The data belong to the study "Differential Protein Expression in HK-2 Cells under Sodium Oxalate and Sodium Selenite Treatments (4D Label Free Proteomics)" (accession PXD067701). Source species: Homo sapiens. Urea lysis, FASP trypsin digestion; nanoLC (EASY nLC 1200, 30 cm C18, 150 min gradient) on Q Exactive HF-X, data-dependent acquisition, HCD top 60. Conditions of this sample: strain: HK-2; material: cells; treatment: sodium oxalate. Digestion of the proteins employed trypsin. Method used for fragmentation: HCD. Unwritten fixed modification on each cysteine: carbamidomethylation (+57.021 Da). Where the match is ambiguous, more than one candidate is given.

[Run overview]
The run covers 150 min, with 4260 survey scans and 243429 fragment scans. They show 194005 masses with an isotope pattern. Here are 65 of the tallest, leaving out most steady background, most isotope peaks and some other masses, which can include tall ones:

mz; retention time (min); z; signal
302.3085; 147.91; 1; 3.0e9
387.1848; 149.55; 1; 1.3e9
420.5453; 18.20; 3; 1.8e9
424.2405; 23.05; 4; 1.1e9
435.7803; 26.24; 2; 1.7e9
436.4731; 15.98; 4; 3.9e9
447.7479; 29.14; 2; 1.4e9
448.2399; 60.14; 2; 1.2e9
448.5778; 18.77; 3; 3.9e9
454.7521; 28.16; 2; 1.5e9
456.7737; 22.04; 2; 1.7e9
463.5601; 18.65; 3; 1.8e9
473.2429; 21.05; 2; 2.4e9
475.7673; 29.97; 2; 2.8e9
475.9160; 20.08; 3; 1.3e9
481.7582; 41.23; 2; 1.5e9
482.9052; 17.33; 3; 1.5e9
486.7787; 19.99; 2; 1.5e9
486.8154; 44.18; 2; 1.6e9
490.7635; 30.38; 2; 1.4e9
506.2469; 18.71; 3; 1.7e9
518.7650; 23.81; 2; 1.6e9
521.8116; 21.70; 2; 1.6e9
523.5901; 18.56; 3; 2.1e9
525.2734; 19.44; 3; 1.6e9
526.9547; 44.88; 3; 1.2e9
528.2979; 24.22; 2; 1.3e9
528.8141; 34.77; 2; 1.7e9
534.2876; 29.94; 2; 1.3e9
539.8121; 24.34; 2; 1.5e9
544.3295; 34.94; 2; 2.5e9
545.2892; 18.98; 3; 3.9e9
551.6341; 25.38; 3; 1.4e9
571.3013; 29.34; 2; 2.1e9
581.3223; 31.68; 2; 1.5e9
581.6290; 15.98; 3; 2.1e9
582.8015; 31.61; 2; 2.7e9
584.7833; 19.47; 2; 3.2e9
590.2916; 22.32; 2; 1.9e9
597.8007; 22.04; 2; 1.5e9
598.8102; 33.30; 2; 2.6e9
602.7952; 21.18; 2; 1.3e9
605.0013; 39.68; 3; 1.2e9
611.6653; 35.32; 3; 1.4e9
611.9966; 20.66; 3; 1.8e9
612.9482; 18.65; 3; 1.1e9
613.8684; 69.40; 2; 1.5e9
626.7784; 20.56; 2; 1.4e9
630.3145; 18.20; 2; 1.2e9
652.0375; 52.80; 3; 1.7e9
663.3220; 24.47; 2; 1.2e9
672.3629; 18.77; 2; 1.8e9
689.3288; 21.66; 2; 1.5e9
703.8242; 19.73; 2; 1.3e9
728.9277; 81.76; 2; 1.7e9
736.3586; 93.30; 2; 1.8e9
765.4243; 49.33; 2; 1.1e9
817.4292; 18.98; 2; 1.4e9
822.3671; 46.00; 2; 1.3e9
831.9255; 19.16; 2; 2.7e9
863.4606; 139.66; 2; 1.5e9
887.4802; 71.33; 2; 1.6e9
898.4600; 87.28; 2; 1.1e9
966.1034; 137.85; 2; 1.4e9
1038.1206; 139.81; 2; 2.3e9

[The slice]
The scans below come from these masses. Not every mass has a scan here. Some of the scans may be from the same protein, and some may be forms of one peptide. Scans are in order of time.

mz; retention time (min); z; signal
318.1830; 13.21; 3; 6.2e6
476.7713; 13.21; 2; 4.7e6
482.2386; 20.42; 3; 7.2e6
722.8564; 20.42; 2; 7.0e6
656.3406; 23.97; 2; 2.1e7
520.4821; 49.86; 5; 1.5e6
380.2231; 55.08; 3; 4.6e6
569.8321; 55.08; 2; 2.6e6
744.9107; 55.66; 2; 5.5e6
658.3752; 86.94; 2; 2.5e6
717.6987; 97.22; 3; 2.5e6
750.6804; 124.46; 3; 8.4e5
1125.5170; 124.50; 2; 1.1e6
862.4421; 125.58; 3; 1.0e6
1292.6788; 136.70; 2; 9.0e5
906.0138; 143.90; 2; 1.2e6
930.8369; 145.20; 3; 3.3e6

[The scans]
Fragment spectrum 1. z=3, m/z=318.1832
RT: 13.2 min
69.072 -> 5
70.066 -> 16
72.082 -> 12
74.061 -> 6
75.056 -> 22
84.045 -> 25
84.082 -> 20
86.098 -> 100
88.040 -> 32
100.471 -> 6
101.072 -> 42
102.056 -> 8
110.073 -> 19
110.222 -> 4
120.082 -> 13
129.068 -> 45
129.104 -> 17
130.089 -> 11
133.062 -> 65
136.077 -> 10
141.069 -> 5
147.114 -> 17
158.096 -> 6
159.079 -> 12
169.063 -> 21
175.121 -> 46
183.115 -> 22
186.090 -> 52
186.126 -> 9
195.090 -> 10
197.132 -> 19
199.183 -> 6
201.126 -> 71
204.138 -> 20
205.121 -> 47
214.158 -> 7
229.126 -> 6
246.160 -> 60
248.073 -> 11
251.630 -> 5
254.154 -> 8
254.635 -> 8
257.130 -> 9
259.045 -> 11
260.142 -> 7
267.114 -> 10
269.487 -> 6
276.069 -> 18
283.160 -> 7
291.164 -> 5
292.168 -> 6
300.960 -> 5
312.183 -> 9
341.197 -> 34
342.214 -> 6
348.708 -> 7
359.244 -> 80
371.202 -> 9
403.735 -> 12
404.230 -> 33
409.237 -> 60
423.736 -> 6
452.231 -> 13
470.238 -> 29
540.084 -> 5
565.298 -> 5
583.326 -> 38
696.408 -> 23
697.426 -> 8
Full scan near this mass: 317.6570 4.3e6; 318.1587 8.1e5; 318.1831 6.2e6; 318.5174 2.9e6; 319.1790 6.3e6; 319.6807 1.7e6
Candidate sequences: {"GAQLIHADK": 0.98}
Peak assignments: 74.061 (y1++), 84.045 (immonium Q-NH3), 84.082 (immonium K-NH3), 86.098 (immonium L/I), 88.040 (immonium D), 101.072 (a2+), 110.073 (immonium H), 129.068 (b2+), 129.104 (y1-H2O+), 130.089 (y1-NH3+), 147.114 (y1+), 229.126 (a3+), 257.130 (b3+), 283.160 (y5-H2O++), 292.168 (y5++), 312.183 (precursor-H2O+++), 348.708 (y6++), 403.735 (y7-H2O++), 404.230 (y7-NH3++), 452.231 (y4-H2O+), 470.238 (y4+), 583.326 (y5+), 696.408 (y6+)

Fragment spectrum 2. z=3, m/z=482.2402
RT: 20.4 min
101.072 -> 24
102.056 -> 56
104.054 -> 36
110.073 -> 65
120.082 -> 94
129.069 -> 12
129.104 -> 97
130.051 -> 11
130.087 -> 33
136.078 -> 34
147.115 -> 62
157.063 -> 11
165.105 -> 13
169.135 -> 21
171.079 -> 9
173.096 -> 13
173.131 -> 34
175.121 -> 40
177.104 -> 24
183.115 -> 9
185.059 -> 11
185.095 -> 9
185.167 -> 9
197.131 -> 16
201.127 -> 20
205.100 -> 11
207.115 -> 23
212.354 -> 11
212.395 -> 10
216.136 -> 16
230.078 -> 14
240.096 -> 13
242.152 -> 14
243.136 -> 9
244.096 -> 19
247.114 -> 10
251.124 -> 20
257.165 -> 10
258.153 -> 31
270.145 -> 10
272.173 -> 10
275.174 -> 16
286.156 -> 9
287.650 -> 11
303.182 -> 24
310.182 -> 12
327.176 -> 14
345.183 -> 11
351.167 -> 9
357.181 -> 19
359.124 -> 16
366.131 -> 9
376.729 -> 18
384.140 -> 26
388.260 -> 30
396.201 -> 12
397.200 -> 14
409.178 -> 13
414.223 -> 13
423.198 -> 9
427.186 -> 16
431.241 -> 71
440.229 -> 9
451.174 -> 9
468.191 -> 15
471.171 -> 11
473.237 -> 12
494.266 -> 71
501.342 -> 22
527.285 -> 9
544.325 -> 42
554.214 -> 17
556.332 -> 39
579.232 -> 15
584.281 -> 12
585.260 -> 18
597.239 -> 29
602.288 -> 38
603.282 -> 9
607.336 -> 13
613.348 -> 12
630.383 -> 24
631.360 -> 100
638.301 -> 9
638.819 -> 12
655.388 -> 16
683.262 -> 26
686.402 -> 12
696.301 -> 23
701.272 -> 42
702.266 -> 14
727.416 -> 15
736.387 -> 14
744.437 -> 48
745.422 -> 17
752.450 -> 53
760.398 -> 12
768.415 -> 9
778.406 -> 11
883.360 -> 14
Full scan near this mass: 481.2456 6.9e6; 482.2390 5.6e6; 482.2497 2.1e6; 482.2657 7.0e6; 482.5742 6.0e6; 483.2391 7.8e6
Candidate sequences: {"DMHSTEISLQQR": 0.99}
Peak assignments: 101.072 (immonium Q), 102.056 (immonium E), 104.054 (immonium M), 110.073 (immonium H), 175.121 (y1+), 286.156 (y2-NH3+), 303.182 (y2+), 366.131 (b3-H2O+), 384.140 (b3+), 431.241 (y3+), 471.171 (b4+), 544.325 (y4+), 554.214 (b5-H2O+), 613.348 (y5-H2O+), 631.360 (y5+), 683.262 (b6-H2O+), 701.272 (b6+), 727.416 (y6-NH3+), 744.437 (y6+), 883.360 (b8-H2O+)

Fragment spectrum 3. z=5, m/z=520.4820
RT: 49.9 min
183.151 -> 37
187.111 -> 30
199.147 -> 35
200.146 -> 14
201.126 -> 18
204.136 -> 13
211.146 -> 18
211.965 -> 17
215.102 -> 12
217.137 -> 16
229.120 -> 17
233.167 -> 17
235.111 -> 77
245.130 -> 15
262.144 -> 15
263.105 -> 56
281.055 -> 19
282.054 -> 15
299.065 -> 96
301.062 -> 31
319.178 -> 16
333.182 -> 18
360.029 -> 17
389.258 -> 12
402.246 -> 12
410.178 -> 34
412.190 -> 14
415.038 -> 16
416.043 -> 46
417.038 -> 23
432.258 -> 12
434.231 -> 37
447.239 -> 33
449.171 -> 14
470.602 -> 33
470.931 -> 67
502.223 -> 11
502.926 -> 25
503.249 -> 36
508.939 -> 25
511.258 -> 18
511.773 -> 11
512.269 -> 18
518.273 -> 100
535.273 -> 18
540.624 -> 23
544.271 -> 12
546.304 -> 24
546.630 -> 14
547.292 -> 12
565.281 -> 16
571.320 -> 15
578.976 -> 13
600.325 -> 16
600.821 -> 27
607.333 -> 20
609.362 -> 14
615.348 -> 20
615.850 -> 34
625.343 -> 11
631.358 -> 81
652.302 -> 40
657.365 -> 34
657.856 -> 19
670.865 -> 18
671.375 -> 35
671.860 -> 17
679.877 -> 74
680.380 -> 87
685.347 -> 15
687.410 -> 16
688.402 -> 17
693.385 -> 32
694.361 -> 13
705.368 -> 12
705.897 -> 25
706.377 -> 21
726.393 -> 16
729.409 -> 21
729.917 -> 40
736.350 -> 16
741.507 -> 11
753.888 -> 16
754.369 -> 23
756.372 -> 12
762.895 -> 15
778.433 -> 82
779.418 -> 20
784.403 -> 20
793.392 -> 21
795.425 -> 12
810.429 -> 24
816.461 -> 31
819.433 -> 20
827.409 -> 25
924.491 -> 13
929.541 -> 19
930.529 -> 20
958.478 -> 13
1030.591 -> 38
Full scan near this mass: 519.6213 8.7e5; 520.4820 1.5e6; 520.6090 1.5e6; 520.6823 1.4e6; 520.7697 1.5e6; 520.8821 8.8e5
Candidate sequences: {"AGLNVHNSHVTGLHSLPIVSMTADK": 0.90}
Peak assignments: 262.144 (y2+), 333.182 (y3+), 434.231 (y4+), 508.939 (b15+++), 546.630 (b16+++), 565.281 (y5+), 578.976 (b17+++), 652.302 (y6+), 706.377 (b7+), 726.393 (y14-NH3++), 753.888 (b15-H2O++), 754.369 (b15-NH3++), 762.895 (b15++), 793.392 (b8+), 810.429 (b16-H2O++), 819.433 (b16++), 924.491 (b18++)

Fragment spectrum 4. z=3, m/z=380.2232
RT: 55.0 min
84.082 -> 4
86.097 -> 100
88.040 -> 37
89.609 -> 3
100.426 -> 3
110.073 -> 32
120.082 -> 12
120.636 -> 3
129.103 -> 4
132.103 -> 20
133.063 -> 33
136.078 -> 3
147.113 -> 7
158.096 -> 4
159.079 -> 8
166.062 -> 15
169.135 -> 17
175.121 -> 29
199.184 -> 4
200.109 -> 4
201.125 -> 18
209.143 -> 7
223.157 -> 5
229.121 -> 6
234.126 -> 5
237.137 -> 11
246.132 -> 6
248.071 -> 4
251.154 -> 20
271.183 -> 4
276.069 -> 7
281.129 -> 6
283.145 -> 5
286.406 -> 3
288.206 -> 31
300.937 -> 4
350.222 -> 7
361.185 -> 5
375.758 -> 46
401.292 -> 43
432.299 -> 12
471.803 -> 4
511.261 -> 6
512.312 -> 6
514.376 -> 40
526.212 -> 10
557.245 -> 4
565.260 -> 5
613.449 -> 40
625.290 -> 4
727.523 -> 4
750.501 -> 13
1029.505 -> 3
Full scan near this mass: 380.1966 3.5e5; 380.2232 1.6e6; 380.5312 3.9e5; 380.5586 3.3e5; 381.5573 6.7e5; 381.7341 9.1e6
Candidate sequences: {"DCIHVLLIR": 0.99}
Peak assignments: 86.097 (immonium L/I), 88.040 (a1+), 110.073 (immonium H), 158.096 (y1-NH3+), 175.121 (y1+), 209.143 (int HV-CO), 223.157 (int IH-CO), 237.137 (int HV), 248.071 (a2+), 251.154 (int IH), 271.183 (y2-NH3+), 276.069 (b2+), 288.206 (y2+), 350.222 (int IHV), 375.758 (y6++), 401.292 (y3+), 432.299 (y7++), 512.312 (y8++), 514.376 (y4+), 526.212 (b4+), 613.449 (y5+), 625.290 (b5+), 750.501 (y6+)

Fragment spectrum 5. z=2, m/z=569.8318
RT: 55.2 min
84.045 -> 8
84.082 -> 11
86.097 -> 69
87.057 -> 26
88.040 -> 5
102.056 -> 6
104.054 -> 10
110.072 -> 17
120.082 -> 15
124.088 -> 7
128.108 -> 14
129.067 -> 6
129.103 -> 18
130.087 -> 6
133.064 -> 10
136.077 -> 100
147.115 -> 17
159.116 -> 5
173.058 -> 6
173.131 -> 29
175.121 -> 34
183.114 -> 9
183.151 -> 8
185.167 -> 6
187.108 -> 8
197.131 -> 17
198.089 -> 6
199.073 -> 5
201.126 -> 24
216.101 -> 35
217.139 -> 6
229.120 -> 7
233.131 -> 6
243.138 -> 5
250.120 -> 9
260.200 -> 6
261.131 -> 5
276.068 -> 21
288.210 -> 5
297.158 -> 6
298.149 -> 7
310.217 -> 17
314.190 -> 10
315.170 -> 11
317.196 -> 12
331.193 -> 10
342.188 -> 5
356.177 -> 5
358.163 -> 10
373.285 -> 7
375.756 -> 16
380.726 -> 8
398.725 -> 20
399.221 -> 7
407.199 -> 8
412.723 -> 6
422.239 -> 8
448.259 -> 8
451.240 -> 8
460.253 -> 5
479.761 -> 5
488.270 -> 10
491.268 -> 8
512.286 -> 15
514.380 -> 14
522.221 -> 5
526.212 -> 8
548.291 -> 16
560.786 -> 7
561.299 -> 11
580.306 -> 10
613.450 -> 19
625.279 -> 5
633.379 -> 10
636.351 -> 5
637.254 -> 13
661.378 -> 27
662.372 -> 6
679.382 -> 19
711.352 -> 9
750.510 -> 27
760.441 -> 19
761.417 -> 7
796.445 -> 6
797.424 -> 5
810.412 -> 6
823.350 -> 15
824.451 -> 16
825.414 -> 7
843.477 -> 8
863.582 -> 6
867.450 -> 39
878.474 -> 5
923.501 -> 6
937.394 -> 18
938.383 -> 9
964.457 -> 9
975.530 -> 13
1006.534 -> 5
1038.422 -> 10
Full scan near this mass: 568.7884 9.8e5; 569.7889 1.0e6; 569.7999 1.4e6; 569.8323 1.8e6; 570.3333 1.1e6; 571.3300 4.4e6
The same neutral mass as scan 4, in a different charge state and at about the same time. Recurring here: that scan's b4+, b5+, y1+, y2+, y4+, y5+, y6+ and y6++.
Candidate sequences: {"DCIHVLLIR": 0.70}
Peak assignments: 86.097 (immonium L/I), 88.040 (a1+), 110.072 (immonium H), 175.121 (y1+), 276.068 (b2+), 288.210 (y2+), 375.756 (y6++), 514.380 (y4+), 526.212 (b4+), 613.450 (y5+), 625.279 (b5+), 750.510 (y6+), 863.582 (y7+)

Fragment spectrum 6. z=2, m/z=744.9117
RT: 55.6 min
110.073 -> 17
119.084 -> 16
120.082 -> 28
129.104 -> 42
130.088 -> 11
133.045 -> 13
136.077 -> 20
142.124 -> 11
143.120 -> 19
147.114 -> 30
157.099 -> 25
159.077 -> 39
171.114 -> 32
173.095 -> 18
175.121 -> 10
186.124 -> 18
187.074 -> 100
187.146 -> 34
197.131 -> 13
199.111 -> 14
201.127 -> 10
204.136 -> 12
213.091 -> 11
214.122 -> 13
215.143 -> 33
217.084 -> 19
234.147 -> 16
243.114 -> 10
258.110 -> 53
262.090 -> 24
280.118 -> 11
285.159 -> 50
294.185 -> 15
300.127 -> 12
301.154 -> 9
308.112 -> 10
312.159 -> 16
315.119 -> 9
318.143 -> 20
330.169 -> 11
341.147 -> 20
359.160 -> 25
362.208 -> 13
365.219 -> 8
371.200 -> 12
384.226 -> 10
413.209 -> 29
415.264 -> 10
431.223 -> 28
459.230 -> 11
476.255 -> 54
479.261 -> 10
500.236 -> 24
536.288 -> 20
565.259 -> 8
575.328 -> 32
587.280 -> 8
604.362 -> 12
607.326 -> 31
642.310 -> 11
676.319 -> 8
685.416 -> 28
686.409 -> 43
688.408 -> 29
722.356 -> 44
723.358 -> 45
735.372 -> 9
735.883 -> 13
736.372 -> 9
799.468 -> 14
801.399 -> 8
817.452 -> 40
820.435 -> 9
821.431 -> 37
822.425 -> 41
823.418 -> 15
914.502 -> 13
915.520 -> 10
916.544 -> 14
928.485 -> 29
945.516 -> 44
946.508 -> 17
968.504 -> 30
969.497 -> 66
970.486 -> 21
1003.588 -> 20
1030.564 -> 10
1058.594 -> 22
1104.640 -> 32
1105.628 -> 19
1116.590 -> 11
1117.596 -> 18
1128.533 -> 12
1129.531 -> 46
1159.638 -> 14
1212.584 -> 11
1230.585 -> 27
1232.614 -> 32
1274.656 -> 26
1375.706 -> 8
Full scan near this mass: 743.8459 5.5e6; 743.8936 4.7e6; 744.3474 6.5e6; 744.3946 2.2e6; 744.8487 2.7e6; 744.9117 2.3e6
Candidate sequences: {"ITDTLQELVNQSK": 0.99}
Peak assignments: 129.104 (y1-H2O+), 130.088 (y1-NH3+), 147.114 (y1+), 187.146 (a2+), 197.131 (b2-H2O+), 215.143 (b2+), 234.147 (y2+), 312.159 (b3-H2O+), 330.169 (b3+), 362.208 (y3+), 413.209 (b4-H2O+), 431.223 (b4+), 459.230 (y4-NH3+), 476.255 (y4+), 575.328 (y5+), 688.408 (y6+), 801.399 (b7+), 817.452 (y7+), 914.502 (b8+), 928.485 (y8-NH3+), 945.516 (y8+), 1058.594 (y9+), 1159.638 (y10+), 1274.656 (y11+), 1375.706 (y12+)

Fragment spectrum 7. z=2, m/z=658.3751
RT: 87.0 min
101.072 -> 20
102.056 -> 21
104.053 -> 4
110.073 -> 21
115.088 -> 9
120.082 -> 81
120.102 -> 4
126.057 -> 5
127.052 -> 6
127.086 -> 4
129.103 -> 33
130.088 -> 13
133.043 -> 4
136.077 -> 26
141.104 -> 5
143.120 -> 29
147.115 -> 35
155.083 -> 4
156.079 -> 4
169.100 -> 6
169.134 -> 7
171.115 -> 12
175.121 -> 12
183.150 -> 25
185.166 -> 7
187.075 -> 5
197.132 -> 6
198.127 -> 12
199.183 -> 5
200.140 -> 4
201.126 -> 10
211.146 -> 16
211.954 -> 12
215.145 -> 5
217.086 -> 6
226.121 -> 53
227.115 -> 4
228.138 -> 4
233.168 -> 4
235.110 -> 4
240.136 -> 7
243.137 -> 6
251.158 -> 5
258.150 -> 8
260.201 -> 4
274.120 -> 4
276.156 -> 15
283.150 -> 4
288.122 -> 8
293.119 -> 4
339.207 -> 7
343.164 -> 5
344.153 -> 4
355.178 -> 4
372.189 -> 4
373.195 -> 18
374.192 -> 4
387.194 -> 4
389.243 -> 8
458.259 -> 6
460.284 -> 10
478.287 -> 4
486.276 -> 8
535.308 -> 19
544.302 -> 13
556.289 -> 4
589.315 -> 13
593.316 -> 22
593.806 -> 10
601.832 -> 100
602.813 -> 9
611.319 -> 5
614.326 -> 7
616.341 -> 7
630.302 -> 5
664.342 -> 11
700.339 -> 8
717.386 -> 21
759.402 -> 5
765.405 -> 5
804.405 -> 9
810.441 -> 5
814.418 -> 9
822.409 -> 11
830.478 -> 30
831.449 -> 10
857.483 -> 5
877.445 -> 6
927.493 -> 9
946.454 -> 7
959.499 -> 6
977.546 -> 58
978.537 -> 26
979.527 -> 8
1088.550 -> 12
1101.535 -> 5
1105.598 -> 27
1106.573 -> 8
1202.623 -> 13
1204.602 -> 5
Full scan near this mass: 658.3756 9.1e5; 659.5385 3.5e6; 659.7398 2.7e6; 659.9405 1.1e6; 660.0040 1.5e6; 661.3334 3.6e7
Candidate sequences: {"IPQFLQEALEK": 0.99}
Peak assignments: 101.072 (immonium Q), 102.056 (immonium E), 120.082 (immonium F), 129.103 (y1-H2O+), 130.088 (y1-NH3+), 147.115 (y1+), 183.150 (a2+), 198.127 (int PQ-CO), 211.146 (b2+), 226.121 (int PQ), 243.137 (int LE), 258.150 (y2-H2O+), 276.156 (y2+), 339.207 (b3+), 389.243 (y3+), 460.284 (y4+), 486.276 (b4+), 544.302 (y9-H2O++), 589.315 (y5+), 593.316 (y10-NH3++), 601.832 (y10++), 717.386 (y6+), 830.478 (y7+), 927.493 (b8+), 977.546 (y8+), 1088.550 (y9-NH3+), 1105.598 (y9+)

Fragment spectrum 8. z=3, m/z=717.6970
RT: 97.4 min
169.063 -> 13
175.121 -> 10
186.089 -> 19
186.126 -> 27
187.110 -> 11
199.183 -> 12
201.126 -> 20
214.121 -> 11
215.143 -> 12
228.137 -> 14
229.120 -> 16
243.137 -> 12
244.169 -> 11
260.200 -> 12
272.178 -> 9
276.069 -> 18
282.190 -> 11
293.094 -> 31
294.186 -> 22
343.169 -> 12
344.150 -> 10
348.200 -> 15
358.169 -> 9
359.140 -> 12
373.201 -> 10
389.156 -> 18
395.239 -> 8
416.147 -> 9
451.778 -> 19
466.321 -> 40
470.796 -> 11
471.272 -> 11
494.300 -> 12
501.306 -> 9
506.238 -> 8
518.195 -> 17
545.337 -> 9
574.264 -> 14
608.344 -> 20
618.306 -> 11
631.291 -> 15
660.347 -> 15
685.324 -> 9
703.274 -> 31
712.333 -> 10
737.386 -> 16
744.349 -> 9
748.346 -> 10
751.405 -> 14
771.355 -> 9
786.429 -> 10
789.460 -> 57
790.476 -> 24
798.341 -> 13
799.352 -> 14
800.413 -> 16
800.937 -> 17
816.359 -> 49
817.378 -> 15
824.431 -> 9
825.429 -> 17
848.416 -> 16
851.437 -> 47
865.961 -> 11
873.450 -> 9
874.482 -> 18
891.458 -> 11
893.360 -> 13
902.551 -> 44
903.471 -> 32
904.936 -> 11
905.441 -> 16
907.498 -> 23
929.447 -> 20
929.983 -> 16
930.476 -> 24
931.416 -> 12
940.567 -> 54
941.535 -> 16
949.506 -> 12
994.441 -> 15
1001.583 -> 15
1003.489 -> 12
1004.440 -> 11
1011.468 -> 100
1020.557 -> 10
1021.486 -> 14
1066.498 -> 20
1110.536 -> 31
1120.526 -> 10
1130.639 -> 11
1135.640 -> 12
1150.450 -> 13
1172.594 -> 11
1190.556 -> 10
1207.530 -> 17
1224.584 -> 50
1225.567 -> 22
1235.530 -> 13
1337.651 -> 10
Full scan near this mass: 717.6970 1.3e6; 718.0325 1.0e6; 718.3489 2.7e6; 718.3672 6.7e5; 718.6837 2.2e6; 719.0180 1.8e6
Candidate sequences: {"RVPLPPELVEQFGHMQCN": 0.80}
Peak assignments: 276.069 (y2-NH3+), 282.190 (b5++), 293.094 (y2+), 395.239 (b7++), 451.778 (b8++), 466.321 (b4+), 501.306 (b9++), 789.460 (b7+), 865.961 (b15++), 893.360 (y7+), 902.551 (b8+), 929.983 (b16++), 1130.639 (b10+), 1150.450 (y9+)

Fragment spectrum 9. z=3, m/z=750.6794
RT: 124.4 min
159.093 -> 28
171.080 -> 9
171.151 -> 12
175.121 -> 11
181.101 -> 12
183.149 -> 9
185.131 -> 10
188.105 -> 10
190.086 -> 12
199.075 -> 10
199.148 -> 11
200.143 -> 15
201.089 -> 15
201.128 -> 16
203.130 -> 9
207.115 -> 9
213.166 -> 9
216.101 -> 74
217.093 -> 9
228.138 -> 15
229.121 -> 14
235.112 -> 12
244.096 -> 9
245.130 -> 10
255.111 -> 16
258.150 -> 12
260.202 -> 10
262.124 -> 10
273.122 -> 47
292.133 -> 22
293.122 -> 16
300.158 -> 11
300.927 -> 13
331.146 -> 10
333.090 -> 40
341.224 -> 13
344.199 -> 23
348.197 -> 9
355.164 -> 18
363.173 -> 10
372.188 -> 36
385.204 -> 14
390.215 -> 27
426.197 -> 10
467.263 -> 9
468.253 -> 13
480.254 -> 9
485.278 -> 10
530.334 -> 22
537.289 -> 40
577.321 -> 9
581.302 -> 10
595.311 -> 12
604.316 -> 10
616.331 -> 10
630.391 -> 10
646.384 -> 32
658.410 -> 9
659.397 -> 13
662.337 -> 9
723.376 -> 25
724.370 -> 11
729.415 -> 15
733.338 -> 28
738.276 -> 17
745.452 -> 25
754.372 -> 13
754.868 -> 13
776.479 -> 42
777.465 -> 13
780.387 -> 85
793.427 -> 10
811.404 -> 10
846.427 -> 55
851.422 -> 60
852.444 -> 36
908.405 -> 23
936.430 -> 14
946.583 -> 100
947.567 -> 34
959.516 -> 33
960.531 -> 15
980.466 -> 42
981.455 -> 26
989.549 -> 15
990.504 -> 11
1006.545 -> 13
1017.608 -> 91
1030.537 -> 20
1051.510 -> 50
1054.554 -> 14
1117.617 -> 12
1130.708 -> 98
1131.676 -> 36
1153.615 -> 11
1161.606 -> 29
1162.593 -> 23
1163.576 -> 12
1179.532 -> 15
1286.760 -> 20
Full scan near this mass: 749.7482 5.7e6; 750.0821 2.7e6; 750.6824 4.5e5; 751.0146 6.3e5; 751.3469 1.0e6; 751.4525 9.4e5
Candidate sequences: {"DGCLYEVAYQAEAGWFSQR": 0.99}
Peak assignments: 159.093 (immonium W), 175.121 (y1+), 333.090 (b3+), 390.215 (y3+), 537.289 (y4+), 723.376 (y5+), 738.276 (b6+), 780.387 (y6+), 851.422 (y7+), 908.405 (b8+), 980.466 (y8+), 1051.510 (y9+)

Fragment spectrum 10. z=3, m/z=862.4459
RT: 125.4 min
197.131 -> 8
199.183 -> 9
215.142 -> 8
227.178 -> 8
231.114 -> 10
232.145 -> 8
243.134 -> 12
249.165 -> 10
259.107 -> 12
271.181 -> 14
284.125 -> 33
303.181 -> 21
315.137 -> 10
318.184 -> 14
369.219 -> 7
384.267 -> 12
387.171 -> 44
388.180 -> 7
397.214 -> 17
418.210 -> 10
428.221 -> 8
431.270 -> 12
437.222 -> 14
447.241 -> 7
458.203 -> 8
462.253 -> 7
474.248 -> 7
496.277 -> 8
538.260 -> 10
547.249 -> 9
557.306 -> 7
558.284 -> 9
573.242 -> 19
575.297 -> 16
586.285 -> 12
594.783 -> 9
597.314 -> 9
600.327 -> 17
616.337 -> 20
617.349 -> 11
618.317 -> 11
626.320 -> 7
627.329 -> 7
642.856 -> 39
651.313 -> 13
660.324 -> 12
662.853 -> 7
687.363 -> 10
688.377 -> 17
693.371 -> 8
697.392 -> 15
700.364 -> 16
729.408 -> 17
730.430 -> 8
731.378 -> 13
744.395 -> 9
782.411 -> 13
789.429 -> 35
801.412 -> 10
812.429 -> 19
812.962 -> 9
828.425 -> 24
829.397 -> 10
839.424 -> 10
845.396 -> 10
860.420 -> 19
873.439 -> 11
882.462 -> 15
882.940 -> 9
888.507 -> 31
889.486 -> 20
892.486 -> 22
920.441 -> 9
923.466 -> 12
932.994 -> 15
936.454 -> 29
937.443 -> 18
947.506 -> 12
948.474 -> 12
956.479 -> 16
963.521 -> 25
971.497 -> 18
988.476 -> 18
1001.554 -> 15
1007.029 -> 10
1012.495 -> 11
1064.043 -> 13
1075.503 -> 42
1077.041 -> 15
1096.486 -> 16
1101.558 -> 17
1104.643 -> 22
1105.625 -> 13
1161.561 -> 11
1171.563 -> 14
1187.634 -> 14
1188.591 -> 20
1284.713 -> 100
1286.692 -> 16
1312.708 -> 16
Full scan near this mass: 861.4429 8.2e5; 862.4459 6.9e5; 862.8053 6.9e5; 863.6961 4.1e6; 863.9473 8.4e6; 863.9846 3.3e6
Candidate sequences: {"PSSLLGAAMPASTSAAALQEALEN[Deamidated]AGR": 0.90}
Peak assignments: 232.145 (y2+), 303.181 (y3+), 418.210 (y4+), 547.249 (y5+), 660.324 (y6+), 697.392 (b8+), 731.378 (y7+), 828.425 (b9+), 860.420 (y8+), 936.454 (y19-NH3++), 988.476 (y9+), 1101.558 (y10+)

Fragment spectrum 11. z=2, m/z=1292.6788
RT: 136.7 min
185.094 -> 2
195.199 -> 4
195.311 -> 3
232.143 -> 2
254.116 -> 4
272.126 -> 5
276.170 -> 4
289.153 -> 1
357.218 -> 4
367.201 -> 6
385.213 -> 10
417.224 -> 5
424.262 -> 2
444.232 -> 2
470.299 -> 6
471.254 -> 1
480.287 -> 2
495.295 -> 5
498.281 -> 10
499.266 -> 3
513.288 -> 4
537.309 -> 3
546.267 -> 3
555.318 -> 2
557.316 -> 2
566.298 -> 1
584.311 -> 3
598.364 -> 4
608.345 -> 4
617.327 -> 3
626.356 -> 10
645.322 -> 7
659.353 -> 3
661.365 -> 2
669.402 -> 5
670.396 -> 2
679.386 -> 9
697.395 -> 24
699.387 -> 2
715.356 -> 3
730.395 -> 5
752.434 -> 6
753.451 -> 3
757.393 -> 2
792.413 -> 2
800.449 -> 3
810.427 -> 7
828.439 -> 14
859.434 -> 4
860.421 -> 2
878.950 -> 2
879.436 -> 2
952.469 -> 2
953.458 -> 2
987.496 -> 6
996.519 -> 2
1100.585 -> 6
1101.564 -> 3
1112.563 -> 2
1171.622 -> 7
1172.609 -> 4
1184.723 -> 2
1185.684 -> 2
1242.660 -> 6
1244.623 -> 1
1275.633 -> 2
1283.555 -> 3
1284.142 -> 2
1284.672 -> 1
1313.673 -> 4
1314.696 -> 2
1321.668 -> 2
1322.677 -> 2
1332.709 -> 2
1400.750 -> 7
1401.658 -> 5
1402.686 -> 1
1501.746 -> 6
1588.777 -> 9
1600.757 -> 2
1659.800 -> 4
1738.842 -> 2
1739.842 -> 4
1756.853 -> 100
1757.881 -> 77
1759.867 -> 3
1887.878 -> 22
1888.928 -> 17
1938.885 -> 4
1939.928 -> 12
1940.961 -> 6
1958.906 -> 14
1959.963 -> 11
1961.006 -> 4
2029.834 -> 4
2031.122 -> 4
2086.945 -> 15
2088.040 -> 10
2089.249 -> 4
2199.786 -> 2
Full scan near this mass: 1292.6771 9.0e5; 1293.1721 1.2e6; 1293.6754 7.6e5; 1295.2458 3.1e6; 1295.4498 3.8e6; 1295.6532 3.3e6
Relative to scan 10, this peptide measures about 0.97 Da lighter. The peaks in common include scan 10's b8+, b9+ and y2+. Shifted by that mass: that scan's y5+ to 546.267, y6+ to 659.353, y7+ to 730.395, y8+ to 859.434, y9+ to 987.496.
Candidate sequences: {"PSSLLGAAMPASTSAAALQEALENAGR": 0.99}
Peak assignments: 185.094 (b2+), 232.143 (y2+), 254.116 (b3-H2O+), 272.126 (b3+), 357.218 (a4+), 367.201 (b4-H2O+), 385.213 (b4+), 417.224 (y4+), 480.287 (b5-H2O+), 537.309 (b6-H2O+), 546.267 (y5+), 555.318 (b6+), 598.364 (a7+), 608.345 (b7-H2O+), 626.356 (b7+), 659.353 (y6+), 669.402 (a8+), 679.386 (b8-H2O+), 697.395 (b8+), 730.395 (y7+), 810.427 (b9-H2O+), 828.439 (b9+), 859.434 (y8+), 878.950 (y18++), 987.496 (y9+), 996.519 (b11+), 1100.585 (y10+), 1171.622 (y11+), 1242.660 (y12+), 1284.142 (precursor-NH3++), 1313.673 (y13+), 1400.750 (y14+), 1501.746 (y15+), 1588.777 (y16+), 1739.842 (y18-NH3+), 1940.961 (y20-H2O+)

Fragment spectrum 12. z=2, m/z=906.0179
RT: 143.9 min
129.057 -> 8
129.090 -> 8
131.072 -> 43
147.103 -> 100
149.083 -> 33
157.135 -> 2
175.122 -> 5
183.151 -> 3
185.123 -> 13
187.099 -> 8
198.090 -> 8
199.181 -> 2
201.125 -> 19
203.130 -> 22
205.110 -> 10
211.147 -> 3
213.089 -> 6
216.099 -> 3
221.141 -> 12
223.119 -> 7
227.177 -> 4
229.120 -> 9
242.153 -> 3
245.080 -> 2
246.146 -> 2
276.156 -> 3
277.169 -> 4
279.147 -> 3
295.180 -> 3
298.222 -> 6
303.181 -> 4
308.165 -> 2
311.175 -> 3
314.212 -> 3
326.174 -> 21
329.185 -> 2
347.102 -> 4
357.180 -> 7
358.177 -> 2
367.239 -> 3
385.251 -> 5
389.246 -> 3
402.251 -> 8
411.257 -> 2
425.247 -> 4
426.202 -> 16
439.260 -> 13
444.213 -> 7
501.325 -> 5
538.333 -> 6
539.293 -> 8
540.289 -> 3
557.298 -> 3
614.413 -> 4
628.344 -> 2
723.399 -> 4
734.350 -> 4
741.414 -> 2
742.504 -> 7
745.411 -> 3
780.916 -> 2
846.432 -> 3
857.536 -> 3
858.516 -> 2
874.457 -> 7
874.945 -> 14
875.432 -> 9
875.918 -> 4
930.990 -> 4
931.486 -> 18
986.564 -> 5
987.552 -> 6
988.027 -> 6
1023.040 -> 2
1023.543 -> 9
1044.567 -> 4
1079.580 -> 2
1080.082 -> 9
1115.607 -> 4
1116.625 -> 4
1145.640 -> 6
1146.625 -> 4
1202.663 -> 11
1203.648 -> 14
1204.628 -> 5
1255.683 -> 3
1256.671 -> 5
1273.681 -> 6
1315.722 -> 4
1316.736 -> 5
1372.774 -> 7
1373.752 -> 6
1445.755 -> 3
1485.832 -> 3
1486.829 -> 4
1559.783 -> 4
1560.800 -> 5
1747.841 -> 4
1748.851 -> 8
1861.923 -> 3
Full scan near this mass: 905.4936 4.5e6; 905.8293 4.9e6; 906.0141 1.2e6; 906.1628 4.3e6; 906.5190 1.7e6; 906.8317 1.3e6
Candidate sequences: {"DPILVQTLWQDIIEK": 0.90}
Peak assignments: 213.089 (b2+), 276.156 (y2+), 308.165 (b3-H2O+), 326.174 (b3+), 389.246 (y3+), 439.260 (b4+), 538.333 (b5+), 628.344 (y10-H2O++), 745.411 (y6+), 931.486 (y7+), 1044.567 (y8+), 1145.640 (y9+), 1255.683 (y10-H2O+), 1256.671 (y10-NH3+), 1273.681 (y10+), 1372.774 (y11+), 1485.832 (y12+), 1486.829 (y12+ isotope)

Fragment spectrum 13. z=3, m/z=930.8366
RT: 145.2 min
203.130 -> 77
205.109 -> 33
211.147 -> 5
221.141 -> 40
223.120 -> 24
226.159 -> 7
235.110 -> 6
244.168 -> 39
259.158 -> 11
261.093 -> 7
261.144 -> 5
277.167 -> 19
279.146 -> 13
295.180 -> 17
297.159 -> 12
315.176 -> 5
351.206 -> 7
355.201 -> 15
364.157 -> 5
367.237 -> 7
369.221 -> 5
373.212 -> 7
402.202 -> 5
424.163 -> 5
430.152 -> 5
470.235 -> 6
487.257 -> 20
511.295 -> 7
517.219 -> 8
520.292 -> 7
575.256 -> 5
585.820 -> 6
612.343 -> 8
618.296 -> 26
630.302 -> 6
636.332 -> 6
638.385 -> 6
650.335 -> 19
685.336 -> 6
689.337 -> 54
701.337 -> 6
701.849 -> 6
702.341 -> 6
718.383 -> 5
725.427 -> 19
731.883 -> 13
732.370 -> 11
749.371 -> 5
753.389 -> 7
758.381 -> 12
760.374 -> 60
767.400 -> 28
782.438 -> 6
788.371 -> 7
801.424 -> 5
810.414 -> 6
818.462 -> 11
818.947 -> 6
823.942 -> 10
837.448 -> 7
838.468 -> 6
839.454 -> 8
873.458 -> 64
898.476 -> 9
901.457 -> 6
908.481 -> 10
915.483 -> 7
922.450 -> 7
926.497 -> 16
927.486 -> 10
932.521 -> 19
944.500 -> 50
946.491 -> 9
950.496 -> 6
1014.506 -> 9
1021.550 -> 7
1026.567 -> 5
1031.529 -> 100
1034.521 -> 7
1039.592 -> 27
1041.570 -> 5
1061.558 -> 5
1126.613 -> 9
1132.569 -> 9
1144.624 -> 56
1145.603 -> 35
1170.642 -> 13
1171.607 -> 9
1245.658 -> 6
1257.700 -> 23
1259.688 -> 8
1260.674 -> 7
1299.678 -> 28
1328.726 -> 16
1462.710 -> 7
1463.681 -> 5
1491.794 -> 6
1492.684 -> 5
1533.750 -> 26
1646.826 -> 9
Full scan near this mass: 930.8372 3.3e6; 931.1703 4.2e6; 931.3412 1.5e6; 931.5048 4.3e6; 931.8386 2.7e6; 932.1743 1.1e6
Candidate sequences: {"SGEKPLLGGSLMEYAILSAIAAMNEPK": 0.99}
Peak assignments: 211.147 (int PL), 226.159 (y2-H2O+), 235.110 (int YA), 244.168 (y2+), 261.093 (int ME), 355.201 (y3-H2O+), 373.212 (y3+), 402.202 (b4+), 470.235 (y4-NH3+), 487.257 (y4+), 511.295 (b11-H2O++), 520.292 (b11++), 585.820 (b12++), 612.343 (b6+), 618.296 (y5+), 650.335 (b13++), 689.337 (y6+), 725.427 (b7+), 731.883 (b14++), 758.381 (b15-H2O++), 760.374 (y7+), 767.400 (b15++), 782.438 (b8+), 823.942 (b16++), 873.458 (y8+), 908.481 (b10-H2O+), 915.483 (b18-NH3++), 926.497 (b10+), 927.486 (y9-NH3+), 944.500 (y9+), 950.496 (b19-H2O++), 1014.506 (y10-NH3+), 1031.529 (y10+), 1039.592 (b11+), 1126.613 (y11-H2O+), 1144.624 (y11+), 1170.642 (b12+), 1257.700 (y12+), 1299.678 (b13+), 1328.726 (y13+), 1491.794 (y14+), 1533.750 (b15+)

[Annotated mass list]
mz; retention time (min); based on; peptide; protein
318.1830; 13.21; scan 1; GAQLIHADK; HP1BP3
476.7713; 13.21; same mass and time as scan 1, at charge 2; GAQLIHADK; HP1BP3
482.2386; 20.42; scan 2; DMHSTEISLQQR; NUP155
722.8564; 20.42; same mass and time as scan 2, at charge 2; DMHSTEISLQQR; NUP155
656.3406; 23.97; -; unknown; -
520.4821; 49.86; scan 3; AGLNVHNSHVTGLHSLPIVSMTADK; GTF3C4
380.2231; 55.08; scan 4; DCIHVLLIR; NUP155
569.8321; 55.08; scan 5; DCIHVLLIR (uncertain); NUP155, if the peptide is right
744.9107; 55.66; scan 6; ITDTLQELVNQSK; NUP155
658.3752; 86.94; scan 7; IPQFLQEALEK; GTF3C4
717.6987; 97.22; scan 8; RVPLPPELVEQFGHMQCN (uncertain); NUP155, if the peptide is right
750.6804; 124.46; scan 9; DGCLYEVAYQAEAGWFSQR; NUP155
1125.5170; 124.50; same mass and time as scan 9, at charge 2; DGCLYEVAYQAEAGWFSQR; NUP155
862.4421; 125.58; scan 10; PSSLLGAAMPASTSAAALQEALEN[Deamidated]AGR; NUP155
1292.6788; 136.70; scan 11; PSSLLGAAMPASTSAAALQEALENAGR; NUP155
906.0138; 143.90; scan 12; DPILVQTLWQDIIEK; NUP155
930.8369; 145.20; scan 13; SGEKPLLGGSLMEYAILSAIAAMNEPK; HP1BP3

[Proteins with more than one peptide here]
- Scans 1 and 13: 2 peptides of Heterochromatin protein 1-binding protein 3 (HP1BP3, Q5SSJ5). These scans cover residues 21-29 and 331-357 of its 553 residues.
- Scans 2, 4, 6, 9, 10, 11 and 12: 6 peptides of Nuclear pore complex protein Nup155 (NUP155, O75694). These scans cover residues 2-28, 232-250, 975-987, 1103-1114, 1213-1227 and 1325-1333 of its 1391 residues. Scans 5 and 8 may belong here too.
- Scans 3 and 7: 2 peptides of General transcription factor 3C polypeptide 4 (GTF3C4, Q9UKN8). These scans cover residues 409-433 and 553-563 of its 822 residues.